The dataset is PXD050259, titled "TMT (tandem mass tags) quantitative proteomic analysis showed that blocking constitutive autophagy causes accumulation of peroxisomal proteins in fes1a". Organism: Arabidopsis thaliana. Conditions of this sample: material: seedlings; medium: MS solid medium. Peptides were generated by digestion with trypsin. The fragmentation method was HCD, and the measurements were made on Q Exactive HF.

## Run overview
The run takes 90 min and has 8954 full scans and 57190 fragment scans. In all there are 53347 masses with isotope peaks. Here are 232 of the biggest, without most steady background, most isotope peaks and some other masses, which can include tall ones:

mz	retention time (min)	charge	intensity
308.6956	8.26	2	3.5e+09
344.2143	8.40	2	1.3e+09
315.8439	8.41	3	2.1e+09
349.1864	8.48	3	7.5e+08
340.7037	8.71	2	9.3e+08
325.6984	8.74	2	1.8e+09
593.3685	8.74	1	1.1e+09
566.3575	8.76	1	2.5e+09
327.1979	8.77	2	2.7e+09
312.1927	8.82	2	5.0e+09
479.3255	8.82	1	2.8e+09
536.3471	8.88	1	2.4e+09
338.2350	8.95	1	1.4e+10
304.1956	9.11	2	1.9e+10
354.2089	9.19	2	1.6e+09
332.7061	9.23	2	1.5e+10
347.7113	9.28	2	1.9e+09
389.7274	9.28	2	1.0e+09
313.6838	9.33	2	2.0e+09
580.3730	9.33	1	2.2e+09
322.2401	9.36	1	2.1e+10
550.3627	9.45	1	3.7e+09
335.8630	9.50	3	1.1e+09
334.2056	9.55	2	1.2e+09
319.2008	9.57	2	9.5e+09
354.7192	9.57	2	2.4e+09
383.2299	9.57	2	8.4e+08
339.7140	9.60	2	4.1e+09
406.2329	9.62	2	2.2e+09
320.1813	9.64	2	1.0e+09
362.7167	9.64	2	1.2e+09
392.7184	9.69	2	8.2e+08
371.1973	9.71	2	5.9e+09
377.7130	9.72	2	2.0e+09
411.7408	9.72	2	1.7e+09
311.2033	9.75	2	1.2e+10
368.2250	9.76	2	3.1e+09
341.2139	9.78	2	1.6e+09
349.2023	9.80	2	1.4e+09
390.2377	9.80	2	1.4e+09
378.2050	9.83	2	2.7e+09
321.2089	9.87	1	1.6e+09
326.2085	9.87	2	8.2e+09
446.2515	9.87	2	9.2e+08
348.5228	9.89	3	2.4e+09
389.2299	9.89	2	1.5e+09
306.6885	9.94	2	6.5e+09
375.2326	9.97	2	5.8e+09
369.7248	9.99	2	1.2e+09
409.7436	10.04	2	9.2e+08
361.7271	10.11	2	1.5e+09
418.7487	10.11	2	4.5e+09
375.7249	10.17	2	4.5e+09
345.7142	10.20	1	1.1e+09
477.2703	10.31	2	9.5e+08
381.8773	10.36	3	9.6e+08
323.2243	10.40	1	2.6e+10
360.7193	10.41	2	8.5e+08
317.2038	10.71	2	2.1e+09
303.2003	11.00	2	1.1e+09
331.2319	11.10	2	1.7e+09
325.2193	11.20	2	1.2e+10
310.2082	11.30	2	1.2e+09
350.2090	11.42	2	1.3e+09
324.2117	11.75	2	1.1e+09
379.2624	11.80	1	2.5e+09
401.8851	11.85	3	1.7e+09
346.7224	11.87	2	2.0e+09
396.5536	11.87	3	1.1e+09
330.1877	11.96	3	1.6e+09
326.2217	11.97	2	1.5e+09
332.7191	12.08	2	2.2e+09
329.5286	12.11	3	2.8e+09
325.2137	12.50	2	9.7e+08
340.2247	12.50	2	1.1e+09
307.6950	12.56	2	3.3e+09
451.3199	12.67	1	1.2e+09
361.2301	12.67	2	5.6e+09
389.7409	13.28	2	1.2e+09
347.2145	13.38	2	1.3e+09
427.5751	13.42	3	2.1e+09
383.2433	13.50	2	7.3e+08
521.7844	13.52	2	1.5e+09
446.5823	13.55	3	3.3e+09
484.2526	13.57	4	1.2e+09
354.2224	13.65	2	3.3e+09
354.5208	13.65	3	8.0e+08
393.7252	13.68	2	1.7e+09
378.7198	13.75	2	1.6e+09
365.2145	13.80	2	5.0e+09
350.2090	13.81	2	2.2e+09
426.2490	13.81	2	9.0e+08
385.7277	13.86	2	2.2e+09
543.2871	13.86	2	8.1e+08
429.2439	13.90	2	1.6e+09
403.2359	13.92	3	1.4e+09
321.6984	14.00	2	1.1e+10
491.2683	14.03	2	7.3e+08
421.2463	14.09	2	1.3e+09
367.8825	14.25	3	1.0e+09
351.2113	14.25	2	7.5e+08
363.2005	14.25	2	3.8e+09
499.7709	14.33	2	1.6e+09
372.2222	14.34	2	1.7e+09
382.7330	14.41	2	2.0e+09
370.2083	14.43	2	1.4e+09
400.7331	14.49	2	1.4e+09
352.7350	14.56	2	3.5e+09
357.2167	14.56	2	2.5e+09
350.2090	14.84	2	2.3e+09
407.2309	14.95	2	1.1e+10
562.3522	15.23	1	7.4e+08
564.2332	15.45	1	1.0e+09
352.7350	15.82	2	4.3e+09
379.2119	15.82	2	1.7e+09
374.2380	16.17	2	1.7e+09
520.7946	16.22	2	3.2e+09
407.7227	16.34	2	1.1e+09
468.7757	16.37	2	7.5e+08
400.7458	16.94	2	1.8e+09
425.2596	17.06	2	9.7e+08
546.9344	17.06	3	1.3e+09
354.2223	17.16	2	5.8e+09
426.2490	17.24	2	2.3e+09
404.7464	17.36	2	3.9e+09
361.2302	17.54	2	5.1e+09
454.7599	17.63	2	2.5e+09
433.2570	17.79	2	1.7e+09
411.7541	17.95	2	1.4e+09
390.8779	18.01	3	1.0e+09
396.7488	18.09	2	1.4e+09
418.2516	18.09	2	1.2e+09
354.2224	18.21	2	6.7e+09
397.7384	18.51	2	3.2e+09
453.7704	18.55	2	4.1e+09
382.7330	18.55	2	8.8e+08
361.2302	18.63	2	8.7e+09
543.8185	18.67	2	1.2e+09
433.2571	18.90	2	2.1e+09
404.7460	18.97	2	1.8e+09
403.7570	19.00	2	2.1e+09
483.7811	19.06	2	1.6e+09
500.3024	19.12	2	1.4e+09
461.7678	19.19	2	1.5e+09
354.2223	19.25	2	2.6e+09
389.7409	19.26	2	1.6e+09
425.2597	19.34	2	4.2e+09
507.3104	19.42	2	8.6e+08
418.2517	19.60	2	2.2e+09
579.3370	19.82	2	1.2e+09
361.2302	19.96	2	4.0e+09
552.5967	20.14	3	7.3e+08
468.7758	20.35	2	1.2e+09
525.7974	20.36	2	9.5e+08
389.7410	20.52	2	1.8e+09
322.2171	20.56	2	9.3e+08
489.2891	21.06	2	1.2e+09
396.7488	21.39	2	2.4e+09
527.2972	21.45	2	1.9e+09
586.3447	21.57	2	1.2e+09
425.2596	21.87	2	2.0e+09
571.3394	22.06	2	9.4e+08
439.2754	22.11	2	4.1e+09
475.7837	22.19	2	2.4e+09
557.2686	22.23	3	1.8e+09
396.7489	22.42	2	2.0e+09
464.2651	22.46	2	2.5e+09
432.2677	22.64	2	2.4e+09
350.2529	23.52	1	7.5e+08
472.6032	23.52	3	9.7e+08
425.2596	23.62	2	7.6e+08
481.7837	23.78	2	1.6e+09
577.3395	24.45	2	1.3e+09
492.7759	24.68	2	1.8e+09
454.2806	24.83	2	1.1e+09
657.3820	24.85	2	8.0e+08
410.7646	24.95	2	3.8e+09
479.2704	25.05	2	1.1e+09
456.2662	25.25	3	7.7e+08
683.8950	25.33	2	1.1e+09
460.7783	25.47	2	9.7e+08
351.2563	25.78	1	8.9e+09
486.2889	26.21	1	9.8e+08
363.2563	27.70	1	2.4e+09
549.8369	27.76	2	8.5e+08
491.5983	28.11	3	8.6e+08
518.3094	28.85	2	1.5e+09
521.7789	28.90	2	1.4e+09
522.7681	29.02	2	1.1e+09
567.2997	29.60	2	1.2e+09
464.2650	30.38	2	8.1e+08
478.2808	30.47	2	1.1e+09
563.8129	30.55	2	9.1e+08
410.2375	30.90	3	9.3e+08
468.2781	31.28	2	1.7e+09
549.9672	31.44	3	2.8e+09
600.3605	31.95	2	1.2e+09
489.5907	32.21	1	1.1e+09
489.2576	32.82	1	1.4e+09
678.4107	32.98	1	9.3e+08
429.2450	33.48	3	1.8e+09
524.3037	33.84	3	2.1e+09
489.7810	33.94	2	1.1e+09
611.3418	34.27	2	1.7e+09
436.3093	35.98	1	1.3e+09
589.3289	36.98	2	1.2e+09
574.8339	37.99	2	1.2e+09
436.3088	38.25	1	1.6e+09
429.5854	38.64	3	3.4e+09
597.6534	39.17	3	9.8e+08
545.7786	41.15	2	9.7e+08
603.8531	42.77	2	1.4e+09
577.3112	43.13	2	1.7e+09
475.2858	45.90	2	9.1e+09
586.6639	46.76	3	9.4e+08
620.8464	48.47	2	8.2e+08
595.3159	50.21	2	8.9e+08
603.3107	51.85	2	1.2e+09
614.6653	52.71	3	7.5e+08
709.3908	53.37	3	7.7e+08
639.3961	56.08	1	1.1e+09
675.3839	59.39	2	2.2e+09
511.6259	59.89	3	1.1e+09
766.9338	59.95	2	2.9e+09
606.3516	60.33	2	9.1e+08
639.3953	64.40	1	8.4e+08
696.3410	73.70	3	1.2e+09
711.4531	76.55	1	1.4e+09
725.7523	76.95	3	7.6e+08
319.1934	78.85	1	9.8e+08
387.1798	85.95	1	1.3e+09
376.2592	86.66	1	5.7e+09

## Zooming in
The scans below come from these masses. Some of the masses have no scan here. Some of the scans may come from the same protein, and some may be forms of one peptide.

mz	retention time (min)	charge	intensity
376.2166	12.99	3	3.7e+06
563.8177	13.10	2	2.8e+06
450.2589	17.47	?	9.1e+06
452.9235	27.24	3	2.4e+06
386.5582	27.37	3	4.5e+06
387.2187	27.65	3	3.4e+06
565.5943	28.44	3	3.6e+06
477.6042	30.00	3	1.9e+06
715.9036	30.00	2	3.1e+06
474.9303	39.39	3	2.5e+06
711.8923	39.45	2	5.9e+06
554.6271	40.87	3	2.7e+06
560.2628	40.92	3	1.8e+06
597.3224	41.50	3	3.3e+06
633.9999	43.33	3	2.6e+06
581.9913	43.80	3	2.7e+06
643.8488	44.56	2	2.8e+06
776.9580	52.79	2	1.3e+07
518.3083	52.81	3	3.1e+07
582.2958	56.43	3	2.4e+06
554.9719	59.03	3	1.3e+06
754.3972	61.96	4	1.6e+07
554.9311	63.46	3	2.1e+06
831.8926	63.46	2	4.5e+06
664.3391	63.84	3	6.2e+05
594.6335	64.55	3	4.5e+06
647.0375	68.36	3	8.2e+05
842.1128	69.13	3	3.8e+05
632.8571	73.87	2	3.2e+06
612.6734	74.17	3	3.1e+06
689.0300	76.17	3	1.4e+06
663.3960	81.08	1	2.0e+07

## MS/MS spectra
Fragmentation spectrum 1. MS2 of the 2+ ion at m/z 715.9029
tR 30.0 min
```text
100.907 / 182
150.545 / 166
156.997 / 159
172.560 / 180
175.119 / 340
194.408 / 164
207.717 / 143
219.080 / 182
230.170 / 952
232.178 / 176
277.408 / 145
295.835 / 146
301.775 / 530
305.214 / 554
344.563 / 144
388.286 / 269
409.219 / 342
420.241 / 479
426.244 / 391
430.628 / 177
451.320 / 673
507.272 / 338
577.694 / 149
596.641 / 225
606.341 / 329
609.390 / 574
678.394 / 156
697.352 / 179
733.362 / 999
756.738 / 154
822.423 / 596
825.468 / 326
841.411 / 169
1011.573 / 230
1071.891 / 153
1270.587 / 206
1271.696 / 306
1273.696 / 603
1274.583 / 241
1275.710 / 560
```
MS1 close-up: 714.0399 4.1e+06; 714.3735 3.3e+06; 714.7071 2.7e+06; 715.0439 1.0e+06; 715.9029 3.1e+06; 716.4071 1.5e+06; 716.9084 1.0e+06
Match: [TMTpro]-DSVTDSAK[TMTpro] (fairly confident)
Matched peaks: 305.214 intact tag, 420.241 b1, 451.320 y1, 507.272 b2, 606.341 b3, 609.390 y3, 822.423 b5, 825.468 y5, 1011.573 y7

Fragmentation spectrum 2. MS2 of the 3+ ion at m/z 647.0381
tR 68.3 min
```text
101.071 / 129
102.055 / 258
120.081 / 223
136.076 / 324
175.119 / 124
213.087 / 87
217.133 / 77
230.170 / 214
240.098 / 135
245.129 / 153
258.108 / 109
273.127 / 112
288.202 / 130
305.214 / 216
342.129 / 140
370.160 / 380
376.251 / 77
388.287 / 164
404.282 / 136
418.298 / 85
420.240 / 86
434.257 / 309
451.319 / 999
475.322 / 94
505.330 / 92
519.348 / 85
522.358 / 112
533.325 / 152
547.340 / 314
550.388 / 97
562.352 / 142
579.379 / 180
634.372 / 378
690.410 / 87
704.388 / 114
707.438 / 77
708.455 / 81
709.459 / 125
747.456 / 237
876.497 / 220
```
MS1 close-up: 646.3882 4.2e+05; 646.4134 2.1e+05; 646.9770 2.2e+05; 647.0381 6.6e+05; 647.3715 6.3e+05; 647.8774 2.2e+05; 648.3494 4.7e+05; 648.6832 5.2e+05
Match: [TMTpro]-VTELEQEVQQK[TMTpro] (confident)
Matched peaks: 101.071 immonium Q, 102.055 immonium E, 305.214 intact tag, 404.282 b1, 451.319 y1, 505.330 b2, 562.352 y2-NH3, 579.379 y2, 634.372 b3, 690.410 y3-NH3, 707.438 y3, 747.456 b4, 876.497 b5

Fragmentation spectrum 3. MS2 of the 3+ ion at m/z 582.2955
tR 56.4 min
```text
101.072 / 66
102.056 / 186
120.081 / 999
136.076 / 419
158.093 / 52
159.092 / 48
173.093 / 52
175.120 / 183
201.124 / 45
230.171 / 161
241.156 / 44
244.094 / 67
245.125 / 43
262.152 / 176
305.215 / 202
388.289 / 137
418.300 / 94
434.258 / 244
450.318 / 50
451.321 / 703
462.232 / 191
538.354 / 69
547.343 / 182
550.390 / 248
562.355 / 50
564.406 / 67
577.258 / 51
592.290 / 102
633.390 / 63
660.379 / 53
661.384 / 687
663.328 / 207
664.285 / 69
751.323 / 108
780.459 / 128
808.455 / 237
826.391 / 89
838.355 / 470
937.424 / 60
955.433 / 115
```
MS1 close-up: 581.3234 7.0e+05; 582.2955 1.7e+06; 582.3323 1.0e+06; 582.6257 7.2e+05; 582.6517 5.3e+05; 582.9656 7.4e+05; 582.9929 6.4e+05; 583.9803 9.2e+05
Match: [TMTpro]-ELNFVSSSDAESR (confident)
Matched peaks: 102.056 immonium E, 120.081 immonium F, 158.093 y1-NH3, 175.120 y1, 245.125 y2-NH3, 262.152 y2, 305.215 intact tag, 434.258 b1, 462.232 y4, 547.343 b2, 577.258 y5, 633.390 a3, 661.384 b3, 664.285 y6, 751.323 y7, 780.459 a4, 808.455 b4, 838.355 y8, 937.424 y9

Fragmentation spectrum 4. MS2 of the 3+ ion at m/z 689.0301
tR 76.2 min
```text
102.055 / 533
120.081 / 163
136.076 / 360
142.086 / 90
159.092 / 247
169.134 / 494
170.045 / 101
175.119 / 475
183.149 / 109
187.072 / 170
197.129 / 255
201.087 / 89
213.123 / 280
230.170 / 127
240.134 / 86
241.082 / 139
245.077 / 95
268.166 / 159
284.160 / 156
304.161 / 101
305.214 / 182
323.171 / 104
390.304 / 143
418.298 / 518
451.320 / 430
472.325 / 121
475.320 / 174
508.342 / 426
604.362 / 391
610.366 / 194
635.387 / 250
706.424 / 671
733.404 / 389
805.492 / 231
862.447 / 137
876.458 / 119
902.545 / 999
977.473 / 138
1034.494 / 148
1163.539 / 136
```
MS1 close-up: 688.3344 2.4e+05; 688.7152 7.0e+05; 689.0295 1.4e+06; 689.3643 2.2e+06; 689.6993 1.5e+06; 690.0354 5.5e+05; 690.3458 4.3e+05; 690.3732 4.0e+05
Match: [TMTpro]-IGEEEDGEPVAYALLR (confident)
Matched peaks: 102.055 immonium E, 136.076 immonium Y, 169.134 internal-PV-CO, 175.119 y1, 187.072 internal-GE, 197.129 internal-PV, 245.077 internal-ED, 268.166 internal-PVA, 305.214 intact tag, 390.304 a1, 418.298 b1, 472.325 y4, 475.320 b2, 604.362 b3, 635.387 y5, 706.424 y6, 733.404 b4, 805.492 y7, 862.447 b5, 902.545 y8, 977.473 b6, 1034.494 b7, 1163.539 b8

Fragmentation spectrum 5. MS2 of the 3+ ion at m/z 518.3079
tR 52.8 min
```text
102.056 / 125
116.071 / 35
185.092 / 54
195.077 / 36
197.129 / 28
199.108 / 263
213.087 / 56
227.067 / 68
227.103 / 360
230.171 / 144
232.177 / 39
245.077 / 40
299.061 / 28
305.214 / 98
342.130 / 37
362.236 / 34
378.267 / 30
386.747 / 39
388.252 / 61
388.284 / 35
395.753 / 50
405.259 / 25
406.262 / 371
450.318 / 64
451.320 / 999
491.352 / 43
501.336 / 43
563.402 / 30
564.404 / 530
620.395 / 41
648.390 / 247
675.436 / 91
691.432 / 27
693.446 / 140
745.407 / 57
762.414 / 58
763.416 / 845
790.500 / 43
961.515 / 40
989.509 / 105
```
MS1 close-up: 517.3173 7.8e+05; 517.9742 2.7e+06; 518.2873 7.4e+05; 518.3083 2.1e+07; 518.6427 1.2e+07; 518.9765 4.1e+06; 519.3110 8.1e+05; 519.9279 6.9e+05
Match: [TMTpro]-TIEDPEIK[TMTpro] (confident)
Matched peaks: 102.056 immonium E, 185.092 internal-DP-CO, 199.108 internal-PE-CO, 213.087 internal-DP, 227.067 internal-ED-H2O, 227.103 internal-PE, 245.077 internal-ED, 305.214 intact tag, 342.130 internal-EDP, 378.267 a1, 386.747 y4-H2O²⁺, 395.753 y4²⁺, 406.262 b1, 451.320 y1, 491.352 a2, 501.336 b2-H2O, 564.404 y2, 620.395 a3, 648.390 b3, 675.436 y3-H2O, 693.446 y3, 745.407 b4-H2O, 763.416 b4, 790.500 y4, 961.515 a6, 989.509 b6

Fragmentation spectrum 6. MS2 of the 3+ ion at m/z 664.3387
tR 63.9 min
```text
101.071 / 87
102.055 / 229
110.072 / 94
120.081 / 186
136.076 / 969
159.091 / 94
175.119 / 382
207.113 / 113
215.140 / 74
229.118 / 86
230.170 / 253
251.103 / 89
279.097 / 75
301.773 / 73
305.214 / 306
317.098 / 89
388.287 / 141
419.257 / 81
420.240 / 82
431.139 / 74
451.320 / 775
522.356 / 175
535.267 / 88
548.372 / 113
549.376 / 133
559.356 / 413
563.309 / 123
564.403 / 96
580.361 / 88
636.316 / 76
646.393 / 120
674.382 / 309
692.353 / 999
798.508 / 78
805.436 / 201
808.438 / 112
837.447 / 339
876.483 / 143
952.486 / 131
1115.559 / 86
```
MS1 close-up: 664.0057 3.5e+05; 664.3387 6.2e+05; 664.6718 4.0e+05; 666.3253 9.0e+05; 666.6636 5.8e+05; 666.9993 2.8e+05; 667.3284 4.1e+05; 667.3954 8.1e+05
Match: [TMTpro]-NSGEIAYDYN[Deamidated]GTLIR (confident)
Matched peaks: 102.055 immonium E, 136.076 immonium Y, 175.119 y1, 215.140 internal-TL, 251.103 internal-YD-CO, 279.097 internal-YD, 305.214 intact tag, 419.257 b1, 559.356 y5, 563.309 b3, 674.382 y6, 692.353 b4, 805.436 b5, 837.447 y7, 876.483 b6

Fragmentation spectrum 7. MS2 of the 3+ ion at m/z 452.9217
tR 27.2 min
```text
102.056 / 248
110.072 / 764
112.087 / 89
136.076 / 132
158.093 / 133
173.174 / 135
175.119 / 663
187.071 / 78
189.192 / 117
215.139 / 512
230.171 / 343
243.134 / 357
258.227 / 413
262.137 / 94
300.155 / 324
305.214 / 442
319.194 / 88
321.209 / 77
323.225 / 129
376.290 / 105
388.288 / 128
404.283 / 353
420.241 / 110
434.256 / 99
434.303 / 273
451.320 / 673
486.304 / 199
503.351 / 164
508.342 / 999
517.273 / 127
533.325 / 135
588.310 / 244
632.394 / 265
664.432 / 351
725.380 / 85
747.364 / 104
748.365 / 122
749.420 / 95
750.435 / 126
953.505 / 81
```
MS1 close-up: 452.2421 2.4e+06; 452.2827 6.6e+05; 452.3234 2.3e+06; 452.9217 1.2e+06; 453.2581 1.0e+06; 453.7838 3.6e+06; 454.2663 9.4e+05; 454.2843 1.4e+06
Match: [TMTpro]-VVEHANIDR (confident)
Matched peaks: 102.056 immonium E, 110.072 immonium H, 112.087 immonium R-NH3, 158.093 y1-NH3, 175.119 y1, 305.214 intact tag, 376.290 a1, 404.283 b1, 503.351 b2, 517.273 y4, 588.310 y5, 632.394 b3

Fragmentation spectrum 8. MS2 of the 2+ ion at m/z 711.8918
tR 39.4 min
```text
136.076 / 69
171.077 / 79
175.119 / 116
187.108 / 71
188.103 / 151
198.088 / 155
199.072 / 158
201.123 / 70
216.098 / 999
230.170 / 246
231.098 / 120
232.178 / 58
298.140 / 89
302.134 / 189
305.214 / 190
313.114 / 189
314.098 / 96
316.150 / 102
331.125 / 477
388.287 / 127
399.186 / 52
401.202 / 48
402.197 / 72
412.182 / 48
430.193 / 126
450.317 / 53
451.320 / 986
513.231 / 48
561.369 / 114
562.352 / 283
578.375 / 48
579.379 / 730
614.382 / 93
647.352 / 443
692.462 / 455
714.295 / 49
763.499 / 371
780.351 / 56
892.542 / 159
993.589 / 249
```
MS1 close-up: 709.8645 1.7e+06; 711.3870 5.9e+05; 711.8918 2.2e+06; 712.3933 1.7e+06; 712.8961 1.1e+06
Match: NTDVTEAIQK[TMTpro] (confident)
Matched peaks: 188.103 a2, 198.088 b2-H2O, 199.072 b2-NH3, 201.123 internal-VT, 216.098 b2, 231.098 internal-TE, 298.140 internal-TDV-H2O, 302.134 internal-TEA, 305.214 intact tag, 313.114 b3-H2O, 314.098 b3-NH3, 316.150 internal-TDV, 331.125 b3, 401.202 internal-VTEA, 402.197 a4, 412.182 b4-H2O, 430.193 b4, 451.320 y1, 513.231 b5-H2O, 561.369 y2-H2O, 562.352 y2-NH3, 579.379 y2, 692.462 y3, 714.295 b7-NH3, 763.499 y4, 892.542 y5, 993.589 y6

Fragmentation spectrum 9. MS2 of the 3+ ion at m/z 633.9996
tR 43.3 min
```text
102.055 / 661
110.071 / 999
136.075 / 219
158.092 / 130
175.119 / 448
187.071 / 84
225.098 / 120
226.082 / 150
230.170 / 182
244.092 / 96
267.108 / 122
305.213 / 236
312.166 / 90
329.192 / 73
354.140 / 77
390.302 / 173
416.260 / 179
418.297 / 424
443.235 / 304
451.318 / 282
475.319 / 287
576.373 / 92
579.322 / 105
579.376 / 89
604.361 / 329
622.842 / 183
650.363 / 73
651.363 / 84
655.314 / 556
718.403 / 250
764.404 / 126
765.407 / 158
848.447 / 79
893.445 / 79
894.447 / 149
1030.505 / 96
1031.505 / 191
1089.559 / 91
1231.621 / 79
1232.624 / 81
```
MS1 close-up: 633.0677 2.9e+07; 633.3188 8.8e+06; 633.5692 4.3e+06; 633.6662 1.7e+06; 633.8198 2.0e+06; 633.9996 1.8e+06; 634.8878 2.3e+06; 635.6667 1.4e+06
Match: [TMTpro]-ESLRLEPDPDNPGR isolated at M+1 (leaning)
Matched peaks: 102.055 immonium E, 158.092 y1-NH3, 175.119 y1, 305.213 intact tag, 312.166 y3-NH3, 329.192 y3, 443.235 y4, 622.842 b8²⁺, 655.314 y6

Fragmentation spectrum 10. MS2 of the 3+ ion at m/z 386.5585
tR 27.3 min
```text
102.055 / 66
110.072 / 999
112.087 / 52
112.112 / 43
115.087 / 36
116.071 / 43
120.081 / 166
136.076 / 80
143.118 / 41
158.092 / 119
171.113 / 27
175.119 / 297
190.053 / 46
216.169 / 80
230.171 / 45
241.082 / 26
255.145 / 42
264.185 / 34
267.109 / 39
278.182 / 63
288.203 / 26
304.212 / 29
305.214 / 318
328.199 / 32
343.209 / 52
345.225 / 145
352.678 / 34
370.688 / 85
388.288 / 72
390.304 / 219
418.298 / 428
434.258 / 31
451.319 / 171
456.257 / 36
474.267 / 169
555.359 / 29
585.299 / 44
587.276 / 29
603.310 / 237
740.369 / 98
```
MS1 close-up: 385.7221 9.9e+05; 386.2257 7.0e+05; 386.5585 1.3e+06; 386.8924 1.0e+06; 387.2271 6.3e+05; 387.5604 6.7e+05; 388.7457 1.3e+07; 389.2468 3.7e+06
Match: [TMTpro]-IHEEGLR (confident)
Matched peaks: 102.055 immonium E, 110.072 immonium H, 112.087 immonium R-NH3, 143.118 internal-GL-CO, 158.092 y1-NH3, 171.113 internal-GL, 175.119 y1, 267.109 internal-HE, 278.182 b2²⁺, 288.203 y2, 305.214 intact tag, 328.199 y3-NH3, 345.225 y3, 370.688 y6²⁺, 390.304 a1, 418.298 b1, 456.257 y4-H2O, 474.267 y4, 555.359 b2, 585.299 y5-H2O, 603.310 y5, 740.369 y6

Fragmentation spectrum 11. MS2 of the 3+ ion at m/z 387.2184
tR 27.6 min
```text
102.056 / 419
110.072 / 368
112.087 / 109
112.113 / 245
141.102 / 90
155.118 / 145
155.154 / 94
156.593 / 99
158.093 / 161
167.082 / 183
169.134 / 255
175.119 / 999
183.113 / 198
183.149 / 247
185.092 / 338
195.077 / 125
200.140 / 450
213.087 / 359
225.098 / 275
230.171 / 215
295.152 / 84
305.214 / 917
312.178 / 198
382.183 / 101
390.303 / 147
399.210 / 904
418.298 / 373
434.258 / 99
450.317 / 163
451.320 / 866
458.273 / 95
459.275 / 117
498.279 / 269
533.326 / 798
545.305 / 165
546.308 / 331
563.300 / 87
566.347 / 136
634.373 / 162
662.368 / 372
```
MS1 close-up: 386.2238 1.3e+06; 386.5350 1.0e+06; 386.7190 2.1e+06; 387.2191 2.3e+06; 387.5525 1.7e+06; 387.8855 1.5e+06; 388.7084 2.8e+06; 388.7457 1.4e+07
Match: [TMTpro]-LDEVSHR (confident)
Matched peaks: 102.056 immonium E, 110.072 immonium H, 112.087 immonium R-NH3, 156.593 y2²⁺, 158.093 y1-NH3, 175.119 y1, 225.098 internal-SH, 295.152 y2-NH3, 305.214 intact tag, 312.178 y2, 382.183 y3-NH3, 390.303 a1, 399.210 y3, 418.298 b1, 498.279 y4, 533.326 b2, 634.373 a3, 662.368 b3

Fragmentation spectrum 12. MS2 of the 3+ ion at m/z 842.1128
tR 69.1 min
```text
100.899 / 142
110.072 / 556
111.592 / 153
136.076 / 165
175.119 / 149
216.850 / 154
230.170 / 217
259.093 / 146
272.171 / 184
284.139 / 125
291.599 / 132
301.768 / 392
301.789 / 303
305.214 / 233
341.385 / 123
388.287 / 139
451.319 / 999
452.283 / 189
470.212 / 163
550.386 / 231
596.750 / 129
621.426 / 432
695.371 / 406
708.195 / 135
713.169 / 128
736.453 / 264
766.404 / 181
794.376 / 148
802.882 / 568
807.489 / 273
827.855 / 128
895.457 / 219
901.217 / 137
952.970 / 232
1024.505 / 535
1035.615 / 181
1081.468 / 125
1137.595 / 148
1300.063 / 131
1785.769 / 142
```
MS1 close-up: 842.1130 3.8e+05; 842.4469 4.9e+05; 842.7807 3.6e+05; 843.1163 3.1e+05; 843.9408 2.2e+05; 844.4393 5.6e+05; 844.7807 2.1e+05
Match: [TMTpro]-FQDAEELQSHDLADAVK[TMTpro] (confident)
Matched peaks: 110.072 immonium H, 259.093 internal-EE, 305.214 intact tag, 451.319 y1, 452.283 b1, 550.386 y2, 621.426 y3, 695.371 b3, 736.453 y4, 766.404 b4, 794.376 b11-NH3²⁺, 802.882 b11²⁺, 807.489 y5, 895.457 b5, 1024.505 b6, 1035.615 y7, 1137.595 b7

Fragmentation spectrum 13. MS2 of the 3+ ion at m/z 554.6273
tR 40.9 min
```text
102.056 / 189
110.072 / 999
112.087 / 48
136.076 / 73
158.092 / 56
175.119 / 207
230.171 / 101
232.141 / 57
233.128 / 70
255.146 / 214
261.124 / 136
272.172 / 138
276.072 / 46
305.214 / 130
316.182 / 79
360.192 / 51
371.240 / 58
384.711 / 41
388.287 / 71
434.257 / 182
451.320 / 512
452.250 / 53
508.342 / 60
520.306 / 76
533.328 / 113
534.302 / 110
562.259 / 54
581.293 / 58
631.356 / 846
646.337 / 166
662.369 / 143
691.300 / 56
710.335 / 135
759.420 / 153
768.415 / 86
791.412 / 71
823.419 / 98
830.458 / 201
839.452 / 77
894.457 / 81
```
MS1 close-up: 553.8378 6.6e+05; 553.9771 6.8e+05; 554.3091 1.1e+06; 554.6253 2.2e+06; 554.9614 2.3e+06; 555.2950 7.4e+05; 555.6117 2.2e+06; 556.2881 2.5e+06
Match: [TMTpro]-M[Oxidation]EELAHPYVPR (confident)
Matched peaks: 102.056 immonium E, 110.072 immonium H, 112.087 immonium R-NH3, 136.076 immonium Y, 158.092 y1-NH3, 175.119 y1, 233.128 internal-PY-CO, 255.146 y2-NH3, 261.124 internal-PY, 272.172 y2, 305.214 intact tag, 316.182 y5²⁺, 360.192 internal-PYV, 371.240 y3, 384.711 y6²⁺, 452.250 b1, 534.302 y4, 581.293 b2, 631.356 y5, 646.337 b3-CH4SO, 710.335 b3, 759.420 b4-CH4SO, 768.415 y6, 823.419 b4, 830.458 b5-CH4SO, 839.452 y7, 894.457 b5

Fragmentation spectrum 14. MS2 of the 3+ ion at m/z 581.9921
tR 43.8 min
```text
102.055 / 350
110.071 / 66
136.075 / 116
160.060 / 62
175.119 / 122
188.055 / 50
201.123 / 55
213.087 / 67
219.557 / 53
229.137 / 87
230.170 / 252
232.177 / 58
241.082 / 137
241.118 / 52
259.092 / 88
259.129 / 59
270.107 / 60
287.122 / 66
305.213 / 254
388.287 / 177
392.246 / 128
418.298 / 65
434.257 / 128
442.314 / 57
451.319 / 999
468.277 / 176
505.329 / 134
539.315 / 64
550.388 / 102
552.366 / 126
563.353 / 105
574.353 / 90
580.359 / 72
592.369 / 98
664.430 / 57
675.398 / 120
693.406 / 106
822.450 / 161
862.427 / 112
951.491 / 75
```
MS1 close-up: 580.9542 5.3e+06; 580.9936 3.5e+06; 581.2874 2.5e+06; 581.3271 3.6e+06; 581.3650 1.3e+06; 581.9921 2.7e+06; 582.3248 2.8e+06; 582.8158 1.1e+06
Match: [TMTpro]-SLSTEEENVK[TMTpro] (confident)
Matched peaks: 102.055 immonium E, 305.213 intact tag, 392.246 b1, 451.319 y1, 505.329 b2, 550.388 y2, 574.353 b3-H2O, 664.430 y3, 675.398 b4-H2O, 693.406 b4, 822.450 b5, 951.491 b6

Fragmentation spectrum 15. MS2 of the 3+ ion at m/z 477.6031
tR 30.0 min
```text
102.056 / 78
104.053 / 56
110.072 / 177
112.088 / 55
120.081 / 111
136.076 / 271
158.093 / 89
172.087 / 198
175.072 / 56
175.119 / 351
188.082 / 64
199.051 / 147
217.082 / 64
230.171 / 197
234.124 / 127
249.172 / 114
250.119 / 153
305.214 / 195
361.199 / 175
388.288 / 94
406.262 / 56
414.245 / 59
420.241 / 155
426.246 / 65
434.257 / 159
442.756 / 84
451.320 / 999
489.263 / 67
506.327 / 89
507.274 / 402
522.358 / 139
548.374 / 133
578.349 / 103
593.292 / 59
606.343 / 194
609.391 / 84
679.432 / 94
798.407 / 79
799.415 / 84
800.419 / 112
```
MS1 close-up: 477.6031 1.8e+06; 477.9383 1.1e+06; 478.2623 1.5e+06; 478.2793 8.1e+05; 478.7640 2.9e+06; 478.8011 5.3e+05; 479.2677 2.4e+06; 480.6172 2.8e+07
Same neutral mass as scan 1, at another charge and at about the same time. Shared peaks include that scan's b1, b2, b3, y1 and y3.
Match: [TMTpro]-DSVTDSAK[TMTpro] (confident)
Matched peaks: 305.214 intact tag, 420.241 b1, 451.320 y1, 489.263 b2-H2O, 507.274 b2, 522.358 y2, 578.349 a3, 606.343 b3, 609.391 y3

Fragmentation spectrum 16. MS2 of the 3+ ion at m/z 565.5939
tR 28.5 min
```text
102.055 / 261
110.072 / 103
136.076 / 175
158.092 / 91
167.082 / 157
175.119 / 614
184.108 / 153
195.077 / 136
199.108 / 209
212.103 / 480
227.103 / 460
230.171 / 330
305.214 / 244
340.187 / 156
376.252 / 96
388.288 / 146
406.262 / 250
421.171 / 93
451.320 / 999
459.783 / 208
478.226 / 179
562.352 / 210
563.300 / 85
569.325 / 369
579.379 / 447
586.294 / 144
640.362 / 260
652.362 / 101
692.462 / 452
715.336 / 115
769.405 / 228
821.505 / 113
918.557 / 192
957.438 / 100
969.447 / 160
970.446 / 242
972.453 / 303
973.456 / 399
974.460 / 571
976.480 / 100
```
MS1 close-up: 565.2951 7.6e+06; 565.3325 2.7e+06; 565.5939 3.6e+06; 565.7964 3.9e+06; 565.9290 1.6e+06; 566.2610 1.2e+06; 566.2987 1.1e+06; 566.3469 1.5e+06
Match: [TMTpro]-TYAEM[Oxidation]ENVM[Oxidation]DR (confident)
Matched peaks: 102.055 immonium E, 136.076 immonium Y, 158.092 y1-NH3, 175.119 y1, 305.214 intact tag, 406.262 b1, 569.325 b2, 586.294 y5-CH4SO, 640.362 b3, 715.336 y6-CH4SO, 769.405 b4

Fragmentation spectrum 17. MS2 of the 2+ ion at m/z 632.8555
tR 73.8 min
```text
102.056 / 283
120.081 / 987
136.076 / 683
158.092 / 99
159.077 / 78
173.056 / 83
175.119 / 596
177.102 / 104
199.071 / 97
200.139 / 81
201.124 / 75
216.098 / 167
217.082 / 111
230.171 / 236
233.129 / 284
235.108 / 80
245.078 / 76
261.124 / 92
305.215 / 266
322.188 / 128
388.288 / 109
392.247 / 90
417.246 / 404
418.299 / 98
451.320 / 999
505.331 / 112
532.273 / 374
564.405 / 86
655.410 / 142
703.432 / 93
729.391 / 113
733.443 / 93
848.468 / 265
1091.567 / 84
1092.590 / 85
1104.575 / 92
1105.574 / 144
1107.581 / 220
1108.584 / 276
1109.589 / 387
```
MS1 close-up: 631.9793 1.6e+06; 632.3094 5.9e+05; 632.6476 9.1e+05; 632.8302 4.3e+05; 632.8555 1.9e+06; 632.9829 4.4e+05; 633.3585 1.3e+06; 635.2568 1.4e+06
Match: [TMTpro]-SLDLDEIR (tentative); or [TMTpro]-LVTDDELR (doubtful)
Another sequence also explains some of the peaks.
Matched peaks (first sequence): 102.056 immonium E, 158.092 y1-NH3, 175.119 y1, 305.215 intact tag, 392.247 b1, 417.246 y3, 505.331 b2, 532.273 y4, 733.443 b4, 848.468 b5

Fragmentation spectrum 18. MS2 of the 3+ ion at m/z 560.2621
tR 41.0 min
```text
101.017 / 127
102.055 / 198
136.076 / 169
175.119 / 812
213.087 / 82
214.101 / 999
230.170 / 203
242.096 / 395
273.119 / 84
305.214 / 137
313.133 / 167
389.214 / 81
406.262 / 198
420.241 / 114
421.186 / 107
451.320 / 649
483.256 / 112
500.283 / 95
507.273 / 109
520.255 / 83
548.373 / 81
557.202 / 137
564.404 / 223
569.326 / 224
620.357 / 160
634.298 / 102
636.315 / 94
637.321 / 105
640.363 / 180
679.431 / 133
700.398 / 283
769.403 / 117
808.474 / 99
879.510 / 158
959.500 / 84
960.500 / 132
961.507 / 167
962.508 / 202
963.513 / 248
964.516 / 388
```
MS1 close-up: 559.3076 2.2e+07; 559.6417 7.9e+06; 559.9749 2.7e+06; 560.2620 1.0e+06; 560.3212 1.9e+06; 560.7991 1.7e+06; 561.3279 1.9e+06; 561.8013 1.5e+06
Relative to scan 16, the neutral mass is about 16.00 Da lighter. Shared peaks include that scan's b1, b2, b3, b4 and y1.
Match: [TMTpro]-TYAEM[Oxidation]ENVMDR (confident)
Matched peaks: 102.055 immonium E, 136.076 immonium Y, 175.119 y1, 273.119 y2-NH3, 305.214 intact tag, 406.262 b1, 421.186 y3, 520.255 y4, 569.326 b2, 634.298 y5, 640.363 b3, 769.403 b4

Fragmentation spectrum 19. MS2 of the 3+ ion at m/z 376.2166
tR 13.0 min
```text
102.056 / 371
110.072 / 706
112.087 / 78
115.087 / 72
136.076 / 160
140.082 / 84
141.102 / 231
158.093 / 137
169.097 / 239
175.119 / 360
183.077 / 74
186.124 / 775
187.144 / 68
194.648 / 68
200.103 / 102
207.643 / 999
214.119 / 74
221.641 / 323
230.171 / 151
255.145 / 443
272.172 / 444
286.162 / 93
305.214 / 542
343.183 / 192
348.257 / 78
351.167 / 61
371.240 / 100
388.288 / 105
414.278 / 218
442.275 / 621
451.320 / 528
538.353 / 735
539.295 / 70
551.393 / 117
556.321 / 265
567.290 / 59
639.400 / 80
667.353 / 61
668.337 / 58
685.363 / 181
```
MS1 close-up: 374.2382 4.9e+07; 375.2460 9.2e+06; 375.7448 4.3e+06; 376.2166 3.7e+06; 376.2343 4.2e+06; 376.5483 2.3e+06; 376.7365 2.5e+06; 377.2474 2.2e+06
Match: [TMTpro]-HENAVPR (fairly confident)
Matched peaks: 102.056 immonium E, 110.072 immonium H, 112.087 immonium R-NH3, 158.093 y1-NH3, 175.119 y1, 186.124 y3²⁺, 221.641 b1²⁺, 255.145 y2-NH3, 272.172 y2, 286.162 b2²⁺, 305.214 intact tag, 343.183 b3²⁺, 371.240 y3, 414.278 a1, 442.275 b1, 539.295 y5-NH3, 556.321 y5, 667.353 b3-H2O, 668.337 b3-NH3, 685.363 b3

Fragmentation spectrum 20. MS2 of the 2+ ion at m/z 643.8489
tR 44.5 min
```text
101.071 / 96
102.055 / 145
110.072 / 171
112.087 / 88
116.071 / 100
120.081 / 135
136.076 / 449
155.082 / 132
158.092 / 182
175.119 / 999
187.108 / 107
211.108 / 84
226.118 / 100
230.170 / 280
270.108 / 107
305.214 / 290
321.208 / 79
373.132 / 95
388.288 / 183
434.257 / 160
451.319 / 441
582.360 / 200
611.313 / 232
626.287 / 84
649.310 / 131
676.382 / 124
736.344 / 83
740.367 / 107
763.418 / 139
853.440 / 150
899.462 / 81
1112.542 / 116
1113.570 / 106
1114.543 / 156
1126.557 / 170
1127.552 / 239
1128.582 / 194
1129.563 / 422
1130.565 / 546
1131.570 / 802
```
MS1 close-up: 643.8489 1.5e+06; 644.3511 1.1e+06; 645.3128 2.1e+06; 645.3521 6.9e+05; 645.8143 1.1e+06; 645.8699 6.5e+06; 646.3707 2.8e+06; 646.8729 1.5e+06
Match: [TMTpro]-ELESYSVR (confident)
Matched peaks: 102.055 immonium E, 112.087 immonium R-NH3, 136.076 immonium Y, 158.092 y1-NH3, 175.119 y1, 305.214 intact tag, 434.257 b1, 611.313 y5, 676.382 b3, 740.367 y6, 763.418 b4, 853.440 y7

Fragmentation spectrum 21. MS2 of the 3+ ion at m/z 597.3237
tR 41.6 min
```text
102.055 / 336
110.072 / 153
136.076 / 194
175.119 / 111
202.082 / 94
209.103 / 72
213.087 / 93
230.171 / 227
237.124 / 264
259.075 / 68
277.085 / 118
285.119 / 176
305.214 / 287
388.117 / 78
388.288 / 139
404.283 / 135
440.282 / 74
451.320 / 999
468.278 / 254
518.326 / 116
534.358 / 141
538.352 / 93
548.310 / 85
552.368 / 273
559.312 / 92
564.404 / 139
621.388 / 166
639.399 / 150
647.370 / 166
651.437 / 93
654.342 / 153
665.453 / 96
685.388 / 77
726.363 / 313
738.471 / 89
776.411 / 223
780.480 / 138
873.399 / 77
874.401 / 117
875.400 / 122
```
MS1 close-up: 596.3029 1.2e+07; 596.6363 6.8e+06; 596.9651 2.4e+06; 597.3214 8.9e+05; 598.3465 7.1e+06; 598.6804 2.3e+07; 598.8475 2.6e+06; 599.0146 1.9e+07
Match: [TMTpro]-VNEEM[Oxidation]ESSLK[TMTpro] (confident)
Matched peaks: 102.055 immonium E, 305.214 intact tag, 404.283 b1, 451.320 y1, 518.326 b2, 564.404 y2, 647.370 b3, 651.437 y3, 738.471 y4, 776.411 b4

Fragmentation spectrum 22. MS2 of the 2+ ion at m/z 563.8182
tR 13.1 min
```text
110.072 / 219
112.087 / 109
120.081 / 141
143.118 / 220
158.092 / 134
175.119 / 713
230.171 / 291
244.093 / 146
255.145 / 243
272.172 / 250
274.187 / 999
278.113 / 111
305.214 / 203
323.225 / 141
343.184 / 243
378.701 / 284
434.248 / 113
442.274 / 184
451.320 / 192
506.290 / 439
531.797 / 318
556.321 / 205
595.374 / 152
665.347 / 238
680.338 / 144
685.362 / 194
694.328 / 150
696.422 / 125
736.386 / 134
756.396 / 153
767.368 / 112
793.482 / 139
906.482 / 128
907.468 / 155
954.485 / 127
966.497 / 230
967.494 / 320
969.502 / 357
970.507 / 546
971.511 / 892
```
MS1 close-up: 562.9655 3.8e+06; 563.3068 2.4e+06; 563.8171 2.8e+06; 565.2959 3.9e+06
The same neutral mass as scan 19, at another charge and at about the same time. The peaks in common include that scan's b1, b3, y1, y2 and y5.
Match: [TMTpro]-HENAVPR (confident)
Matched peaks: 110.072 immonium H, 112.087 immonium R-NH3, 158.092 y1-NH3, 175.119 y1, 255.145 y2-NH3, 272.172 y2, 305.214 intact tag, 343.184 y6²⁺, 378.701 b4²⁺, 442.274 b1, 556.321 y5, 685.362 b3, 756.396 b4

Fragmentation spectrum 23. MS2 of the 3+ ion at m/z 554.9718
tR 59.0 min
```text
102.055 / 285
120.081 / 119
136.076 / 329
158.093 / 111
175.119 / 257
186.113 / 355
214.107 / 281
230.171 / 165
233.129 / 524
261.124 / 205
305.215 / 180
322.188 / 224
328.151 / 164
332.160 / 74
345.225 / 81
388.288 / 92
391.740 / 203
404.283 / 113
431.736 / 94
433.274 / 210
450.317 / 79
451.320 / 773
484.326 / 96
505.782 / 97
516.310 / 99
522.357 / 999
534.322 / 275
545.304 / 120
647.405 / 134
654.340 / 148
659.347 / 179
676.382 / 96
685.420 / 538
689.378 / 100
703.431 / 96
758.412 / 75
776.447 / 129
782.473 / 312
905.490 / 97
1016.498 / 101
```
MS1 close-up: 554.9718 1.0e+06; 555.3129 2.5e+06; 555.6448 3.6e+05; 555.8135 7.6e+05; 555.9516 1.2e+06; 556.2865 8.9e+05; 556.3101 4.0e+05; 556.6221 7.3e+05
Match: [TMTpro]-QTIEEVNAELGR (confident)
Matched peaks: 102.055 immonium E, 158.093 y1-NH3, 175.119 y1, 305.215 intact tag, 345.225 y3, 433.274 b1, 516.310 b2-H2O, 534.322 b2, 545.304 y5, 647.405 b3, 659.347 y6, 758.412 y7, 776.447 b4, 905.490 b5, 1016.498 y9

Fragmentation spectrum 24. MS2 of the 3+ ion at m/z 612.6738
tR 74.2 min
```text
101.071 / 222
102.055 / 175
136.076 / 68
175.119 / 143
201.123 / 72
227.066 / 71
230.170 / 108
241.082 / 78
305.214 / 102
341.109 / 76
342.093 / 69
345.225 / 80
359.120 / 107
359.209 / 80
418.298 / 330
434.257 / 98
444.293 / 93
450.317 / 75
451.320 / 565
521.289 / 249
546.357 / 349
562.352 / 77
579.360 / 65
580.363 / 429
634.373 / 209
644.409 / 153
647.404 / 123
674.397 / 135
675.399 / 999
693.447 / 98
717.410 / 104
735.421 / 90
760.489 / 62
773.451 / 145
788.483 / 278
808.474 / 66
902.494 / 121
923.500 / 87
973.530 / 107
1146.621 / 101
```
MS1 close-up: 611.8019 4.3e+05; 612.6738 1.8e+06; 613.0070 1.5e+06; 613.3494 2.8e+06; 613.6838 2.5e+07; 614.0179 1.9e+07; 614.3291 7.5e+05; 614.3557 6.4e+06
Match: [TMTpro]-ESLTQAEESLVAVR (confident)
Matched peaks: 101.071 immonium Q, 102.055 immonium E, 175.119 y1, 305.214 intact tag, 345.225 y3, 434.257 b1, 444.293 y4, 521.289 b2, 634.373 b3, 644.409 y6, 717.410 b4-H2O, 735.421 b4, 773.451 y7, 902.494 y8, 973.530 y9

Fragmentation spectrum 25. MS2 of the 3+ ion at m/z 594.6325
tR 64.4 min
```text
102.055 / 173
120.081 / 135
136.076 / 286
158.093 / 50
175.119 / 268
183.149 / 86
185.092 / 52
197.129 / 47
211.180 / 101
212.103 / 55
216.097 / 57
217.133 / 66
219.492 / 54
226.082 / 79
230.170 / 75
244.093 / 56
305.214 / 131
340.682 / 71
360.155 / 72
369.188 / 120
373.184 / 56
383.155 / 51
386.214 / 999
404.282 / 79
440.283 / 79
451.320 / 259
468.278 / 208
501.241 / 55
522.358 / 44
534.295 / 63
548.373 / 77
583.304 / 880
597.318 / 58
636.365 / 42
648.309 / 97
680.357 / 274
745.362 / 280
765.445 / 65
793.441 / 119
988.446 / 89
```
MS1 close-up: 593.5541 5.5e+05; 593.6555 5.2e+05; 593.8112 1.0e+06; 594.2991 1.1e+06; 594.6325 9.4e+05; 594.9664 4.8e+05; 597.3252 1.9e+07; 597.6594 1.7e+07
Match: [TMTpro]-YDPINEPFDPNR isolated at M+1 (confident)
Matched peaks: 102.055 immonium E, 120.081 immonium F, 136.076 immonium Y, 158.093 y1-NH3, 175.119 y1, 212.103 internal-PN, 216.097 internal-NE-CO, 226.082 internal-NE-H2O, 244.093 internal-NE, 305.214 intact tag, 360.155 internal-PFD, 369.188 y3-NH3, 373.184 y6²⁺, 386.214 y3, 440.283 a1, 468.278 b1, 501.241 y4, 583.304 b2, 648.309 y5, 680.357 b3, 745.362 y6, 765.445 a4, 793.441 b4, 988.446 y8

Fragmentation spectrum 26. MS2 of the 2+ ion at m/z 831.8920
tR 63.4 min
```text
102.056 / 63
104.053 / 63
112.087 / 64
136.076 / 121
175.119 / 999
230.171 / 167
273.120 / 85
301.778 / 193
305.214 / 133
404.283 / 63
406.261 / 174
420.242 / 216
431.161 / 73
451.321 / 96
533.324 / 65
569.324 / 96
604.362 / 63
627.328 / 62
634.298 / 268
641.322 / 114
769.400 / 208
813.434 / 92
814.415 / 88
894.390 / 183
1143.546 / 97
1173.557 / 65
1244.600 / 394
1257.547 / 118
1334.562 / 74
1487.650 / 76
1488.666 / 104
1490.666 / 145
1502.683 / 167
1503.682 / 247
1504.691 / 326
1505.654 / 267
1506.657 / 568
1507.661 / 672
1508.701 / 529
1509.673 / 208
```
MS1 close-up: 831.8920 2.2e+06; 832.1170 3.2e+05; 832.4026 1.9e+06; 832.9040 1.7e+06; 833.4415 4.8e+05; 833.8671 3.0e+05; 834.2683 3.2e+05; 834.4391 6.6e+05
Compared with scan 18, the neutral mass is about 16.00 Da lighter. The peaks in common include that scan's b1, b2, b4, y1 and y5.
Match: [TMTpro]-TYAEMENVMDR (confident)
Matched peaks: 102.056 immonium E, 104.053 immonium M, 112.087 immonium R-NH3, 136.076 immonium Y, 175.119 y1, 273.120 y2-NH3, 305.214 intact tag, 406.261 b1, 569.324 b2, 634.298 y5, 769.400 b4, 894.390 y7, 1143.546 b7, 1488.666 b10

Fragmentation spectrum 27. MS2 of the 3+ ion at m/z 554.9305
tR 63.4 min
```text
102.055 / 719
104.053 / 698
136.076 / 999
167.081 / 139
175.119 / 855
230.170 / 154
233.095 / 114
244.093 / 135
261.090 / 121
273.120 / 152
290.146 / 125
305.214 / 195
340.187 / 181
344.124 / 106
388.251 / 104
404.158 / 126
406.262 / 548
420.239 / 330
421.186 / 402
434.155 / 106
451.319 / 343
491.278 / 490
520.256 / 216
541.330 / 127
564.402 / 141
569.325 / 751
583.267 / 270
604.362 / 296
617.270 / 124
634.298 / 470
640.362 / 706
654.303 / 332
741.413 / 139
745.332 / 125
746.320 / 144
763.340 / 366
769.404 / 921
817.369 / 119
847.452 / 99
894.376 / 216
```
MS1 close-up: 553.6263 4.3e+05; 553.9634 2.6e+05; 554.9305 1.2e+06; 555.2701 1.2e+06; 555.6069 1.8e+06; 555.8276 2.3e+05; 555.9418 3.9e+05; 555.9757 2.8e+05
Same neutral mass as scan 26, in a different charge state and at about the same time. Recurring here: scan 26's b1, b2, b4, y1, y5 and y7.
Match: [TMTpro]-TYAEMENVMDR (confident)
Matched peaks: 102.055 immonium E, 104.053 immonium M, 136.076 immonium Y, 175.119 y1, 233.095 internal-EM-CO, 244.093 internal-EN, 261.090 internal-EM, 273.120 y2-NH3, 290.146 y2, 305.214 intact tag, 404.158 y3-NH3, 406.262 b1, 421.186 y3, 520.256 y4, 541.330 a2, 569.325 b2, 617.270 y5-NH3, 634.298 y5, 640.362 b3, 741.413 a4, 745.332 y6-H2O, 746.320 y6-NH3, 763.340 y6, 769.404 b4, 894.376 y7

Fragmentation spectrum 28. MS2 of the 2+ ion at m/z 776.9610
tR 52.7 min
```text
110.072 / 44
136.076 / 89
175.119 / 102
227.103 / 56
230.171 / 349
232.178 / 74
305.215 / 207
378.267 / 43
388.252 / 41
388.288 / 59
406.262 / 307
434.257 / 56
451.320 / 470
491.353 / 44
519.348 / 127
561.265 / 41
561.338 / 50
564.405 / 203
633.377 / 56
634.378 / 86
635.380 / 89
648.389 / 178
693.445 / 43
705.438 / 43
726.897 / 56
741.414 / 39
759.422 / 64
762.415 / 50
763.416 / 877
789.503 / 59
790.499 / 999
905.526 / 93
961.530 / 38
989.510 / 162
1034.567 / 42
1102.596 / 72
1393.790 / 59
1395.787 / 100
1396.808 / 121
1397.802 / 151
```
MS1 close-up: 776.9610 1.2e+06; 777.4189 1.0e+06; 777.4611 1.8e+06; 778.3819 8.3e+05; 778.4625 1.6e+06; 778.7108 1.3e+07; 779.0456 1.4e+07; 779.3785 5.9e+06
Same neutral mass as scan 5, in a different charge state and at about the same time. Shared peaks include that scan's b1, b3, b4, b6, y1, y2, y3 and y4.
Match: [TMTpro]-TIEDPEIK[TMTpro] (confident)
Matched peaks: 227.103 internal-PE, 305.215 intact tag, 378.267 a1, 406.262 b1, 451.320 y1, 491.353 a2, 519.348 b2, 564.405 y2, 648.389 b3, 693.445 y3, 763.416 b4, 790.499 y4, 905.526 y5, 989.510 b6, 1034.567 y6, 1102.596 b7

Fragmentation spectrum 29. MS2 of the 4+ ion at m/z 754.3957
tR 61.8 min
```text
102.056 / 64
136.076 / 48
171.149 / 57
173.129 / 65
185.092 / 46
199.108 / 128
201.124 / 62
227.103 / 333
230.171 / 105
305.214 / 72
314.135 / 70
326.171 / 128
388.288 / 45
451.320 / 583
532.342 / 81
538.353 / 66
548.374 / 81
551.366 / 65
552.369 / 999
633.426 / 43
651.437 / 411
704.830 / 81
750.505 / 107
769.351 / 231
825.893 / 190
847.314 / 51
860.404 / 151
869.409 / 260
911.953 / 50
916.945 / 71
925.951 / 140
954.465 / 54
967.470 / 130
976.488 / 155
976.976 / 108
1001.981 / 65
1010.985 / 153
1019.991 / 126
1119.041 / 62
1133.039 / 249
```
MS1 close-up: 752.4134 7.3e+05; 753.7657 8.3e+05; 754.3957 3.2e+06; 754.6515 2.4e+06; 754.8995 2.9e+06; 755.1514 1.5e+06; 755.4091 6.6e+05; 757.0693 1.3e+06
Match: [Acetyl]-SSDDERDEK[TMTpro]ELSLTSPEVVTK[TMTpro] (confident)
Matched peaks: 102.056 a1, 173.129 internal-LS-CO, 185.092 internal-SP, 199.108 internal-PE-CO, 201.124 internal-LS, 227.103 internal-PE, 305.214 intact tag, 314.135 internal-SPE, 326.171 internal-PEV, 451.320 y1, 552.369 y2, 633.426 y3-H2O, 651.437 y3, 704.830 b9²⁺, 750.505 y4, 769.351 b10²⁺, 825.893 b11²⁺, 847.314 b7, 860.404 b12-H2O²⁺, 869.409 b12²⁺, 916.945 b13-H2O²⁺, 925.951 b13²⁺, 967.470 b14-H2O²⁺, 1010.985 b15-H2O²⁺, 1019.991 b15²⁺, 1133.039 b17²⁺

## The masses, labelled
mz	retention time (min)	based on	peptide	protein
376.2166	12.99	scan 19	[TMTpro]-HENAVPR	hypothetical protein (A0A7G2DPC3)
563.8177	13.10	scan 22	[TMTpro]-HENAVPR	hypothetical protein (A0A7G2DPC3)
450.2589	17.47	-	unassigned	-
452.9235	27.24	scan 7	[TMTpro]-VVEHANIDR	hypothetical protein (A0A7G2EBP1)
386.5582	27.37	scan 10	[TMTpro]-IHEEGLR	hypothetical protein (A0A7G2EBP1)
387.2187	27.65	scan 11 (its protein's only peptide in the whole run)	[TMTpro]-LDEVSHR	C5orf35 (F4K9N6) (rests on one peptide)
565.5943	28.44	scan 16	[TMTpro]-TYAEM[Oxidation]ENVM[Oxidation]DR	Mge2
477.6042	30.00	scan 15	[TMTpro]-DSVTDSAK[TMTpro]	Mge2
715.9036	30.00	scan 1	[TMTpro]-DSVTDSAK[TMTpro]	Mge2
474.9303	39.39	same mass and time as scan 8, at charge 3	NTDVTEAIQK[TMTpro]	EBP1
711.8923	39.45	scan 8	NTDVTEAIQK[TMTpro]	EBP1
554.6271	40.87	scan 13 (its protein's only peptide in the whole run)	[TMTpro]-M[Oxidation]EELAHPYVPR	At1g20050 (rests on one peptide)
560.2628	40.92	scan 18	[TMTpro]-TYAEM[Oxidation]ENVMDR	Mge2
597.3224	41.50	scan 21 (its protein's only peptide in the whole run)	[TMTpro]-VNEEM[Oxidation]ESSLK[TMTpro]	PMAT1 (rests on one peptide)
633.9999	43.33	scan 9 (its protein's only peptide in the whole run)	[TMTpro]-ESLRLEPDPDNPGR isolated at M+1 (uncertain)	LOG2, if the peptide is right (rests on one peptide)
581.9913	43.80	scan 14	[TMTpro]-SLSTEEENVK[TMTpro]	Nucleoporin (F4JSP7)
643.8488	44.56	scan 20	[TMTpro]-ELESYSVR	Nucleoporin (F4JSP7)
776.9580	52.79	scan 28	[TMTpro]-TIEDPEIK[TMTpro]	EBP1
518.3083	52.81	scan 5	[TMTpro]-TIEDPEIK[TMTpro]	EBP1
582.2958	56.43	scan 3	[TMTpro]-ELNFVSSSDAESR	ZW10
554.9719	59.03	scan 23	[TMTpro]-QTIEEVNAELGR	Nucleoporin (F4JSP7)
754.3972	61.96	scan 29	[Acetyl]-SSDDERDEK[TMTpro]ELSLTSPEVVTK[TMTpro]	EBP1
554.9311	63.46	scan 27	[TMTpro]-TYAEMENVMDR	Mge2
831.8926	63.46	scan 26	[TMTpro]-TYAEMENVMDR	Mge2
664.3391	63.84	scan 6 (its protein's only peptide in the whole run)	[TMTpro]-NSGEIAYDYN[Deamidated]GTLIR	SUVH9 (rests on one peptide)
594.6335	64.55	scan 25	[TMTpro]-YDPINEPFDPNR isolated at M+1	Mge2
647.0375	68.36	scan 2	[TMTpro]-VTELEQEVQQK[TMTpro]	Nucleoporin (F4JSP7)
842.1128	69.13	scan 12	[TMTpro]-FQDAEELQSHDLADAVK[TMTpro]	hypothetical protein (A0A7G2DPC3)
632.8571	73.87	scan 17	[TMTpro]-SLDLDEIR (only a guess)	-
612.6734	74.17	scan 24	[TMTpro]-ESLTQAEESLVAVR	Nucleoporin (F4JSP7)
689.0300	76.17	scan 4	[TMTpro]-IGEEEDGEPVAYALLR	ZW10
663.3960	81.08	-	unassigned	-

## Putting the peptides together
- Scans 1, 15, 16, 18, 25, 26 and 27: 3 peptides of GrpE protein homolog 2, mitochondrial (Mge2, Q8LB47). These scans cover residues 107-114, 172-182 and 262-273 of its 327 residues.
- Scans 2, 14, 20, 23 and 24: 5 peptides of Nucleoporin (At4g31570, F4JSP7). These scans cover residues 144-153, 1327-1340, 1884-1895, 1916-1923 and 2421-2431 of its 2730 residues.
- Scans 3 and 4: 2 peptides of Centromere/kinetochore protein zw10 homolog (ZW10, O48626). These scans cover residues 162-177 and 372-384 of its 742 residues.
- Scans 5, 8, 28 and 29: 3 peptides of ERBB-3 BINDING PROTEIN 1 (EBP1, Q96327). These scans cover residues 2-22, 162-171 and 342-349 of its 392 residues.
- Scans 7 and 10: 2 peptides of hypothetical protein (AT9943_LOCUS7649, A0A7G2EBP1). These scans cover residues 2052-2060 and 2308-2314 of its 2646 residues.
- Scans 12, 19 and 22: 2 peptides of hypothetical protein (AT9943_LOCUS707, A0A7G2DPC3). These scans cover residues 121-127 and 154-170 of its 429 residues.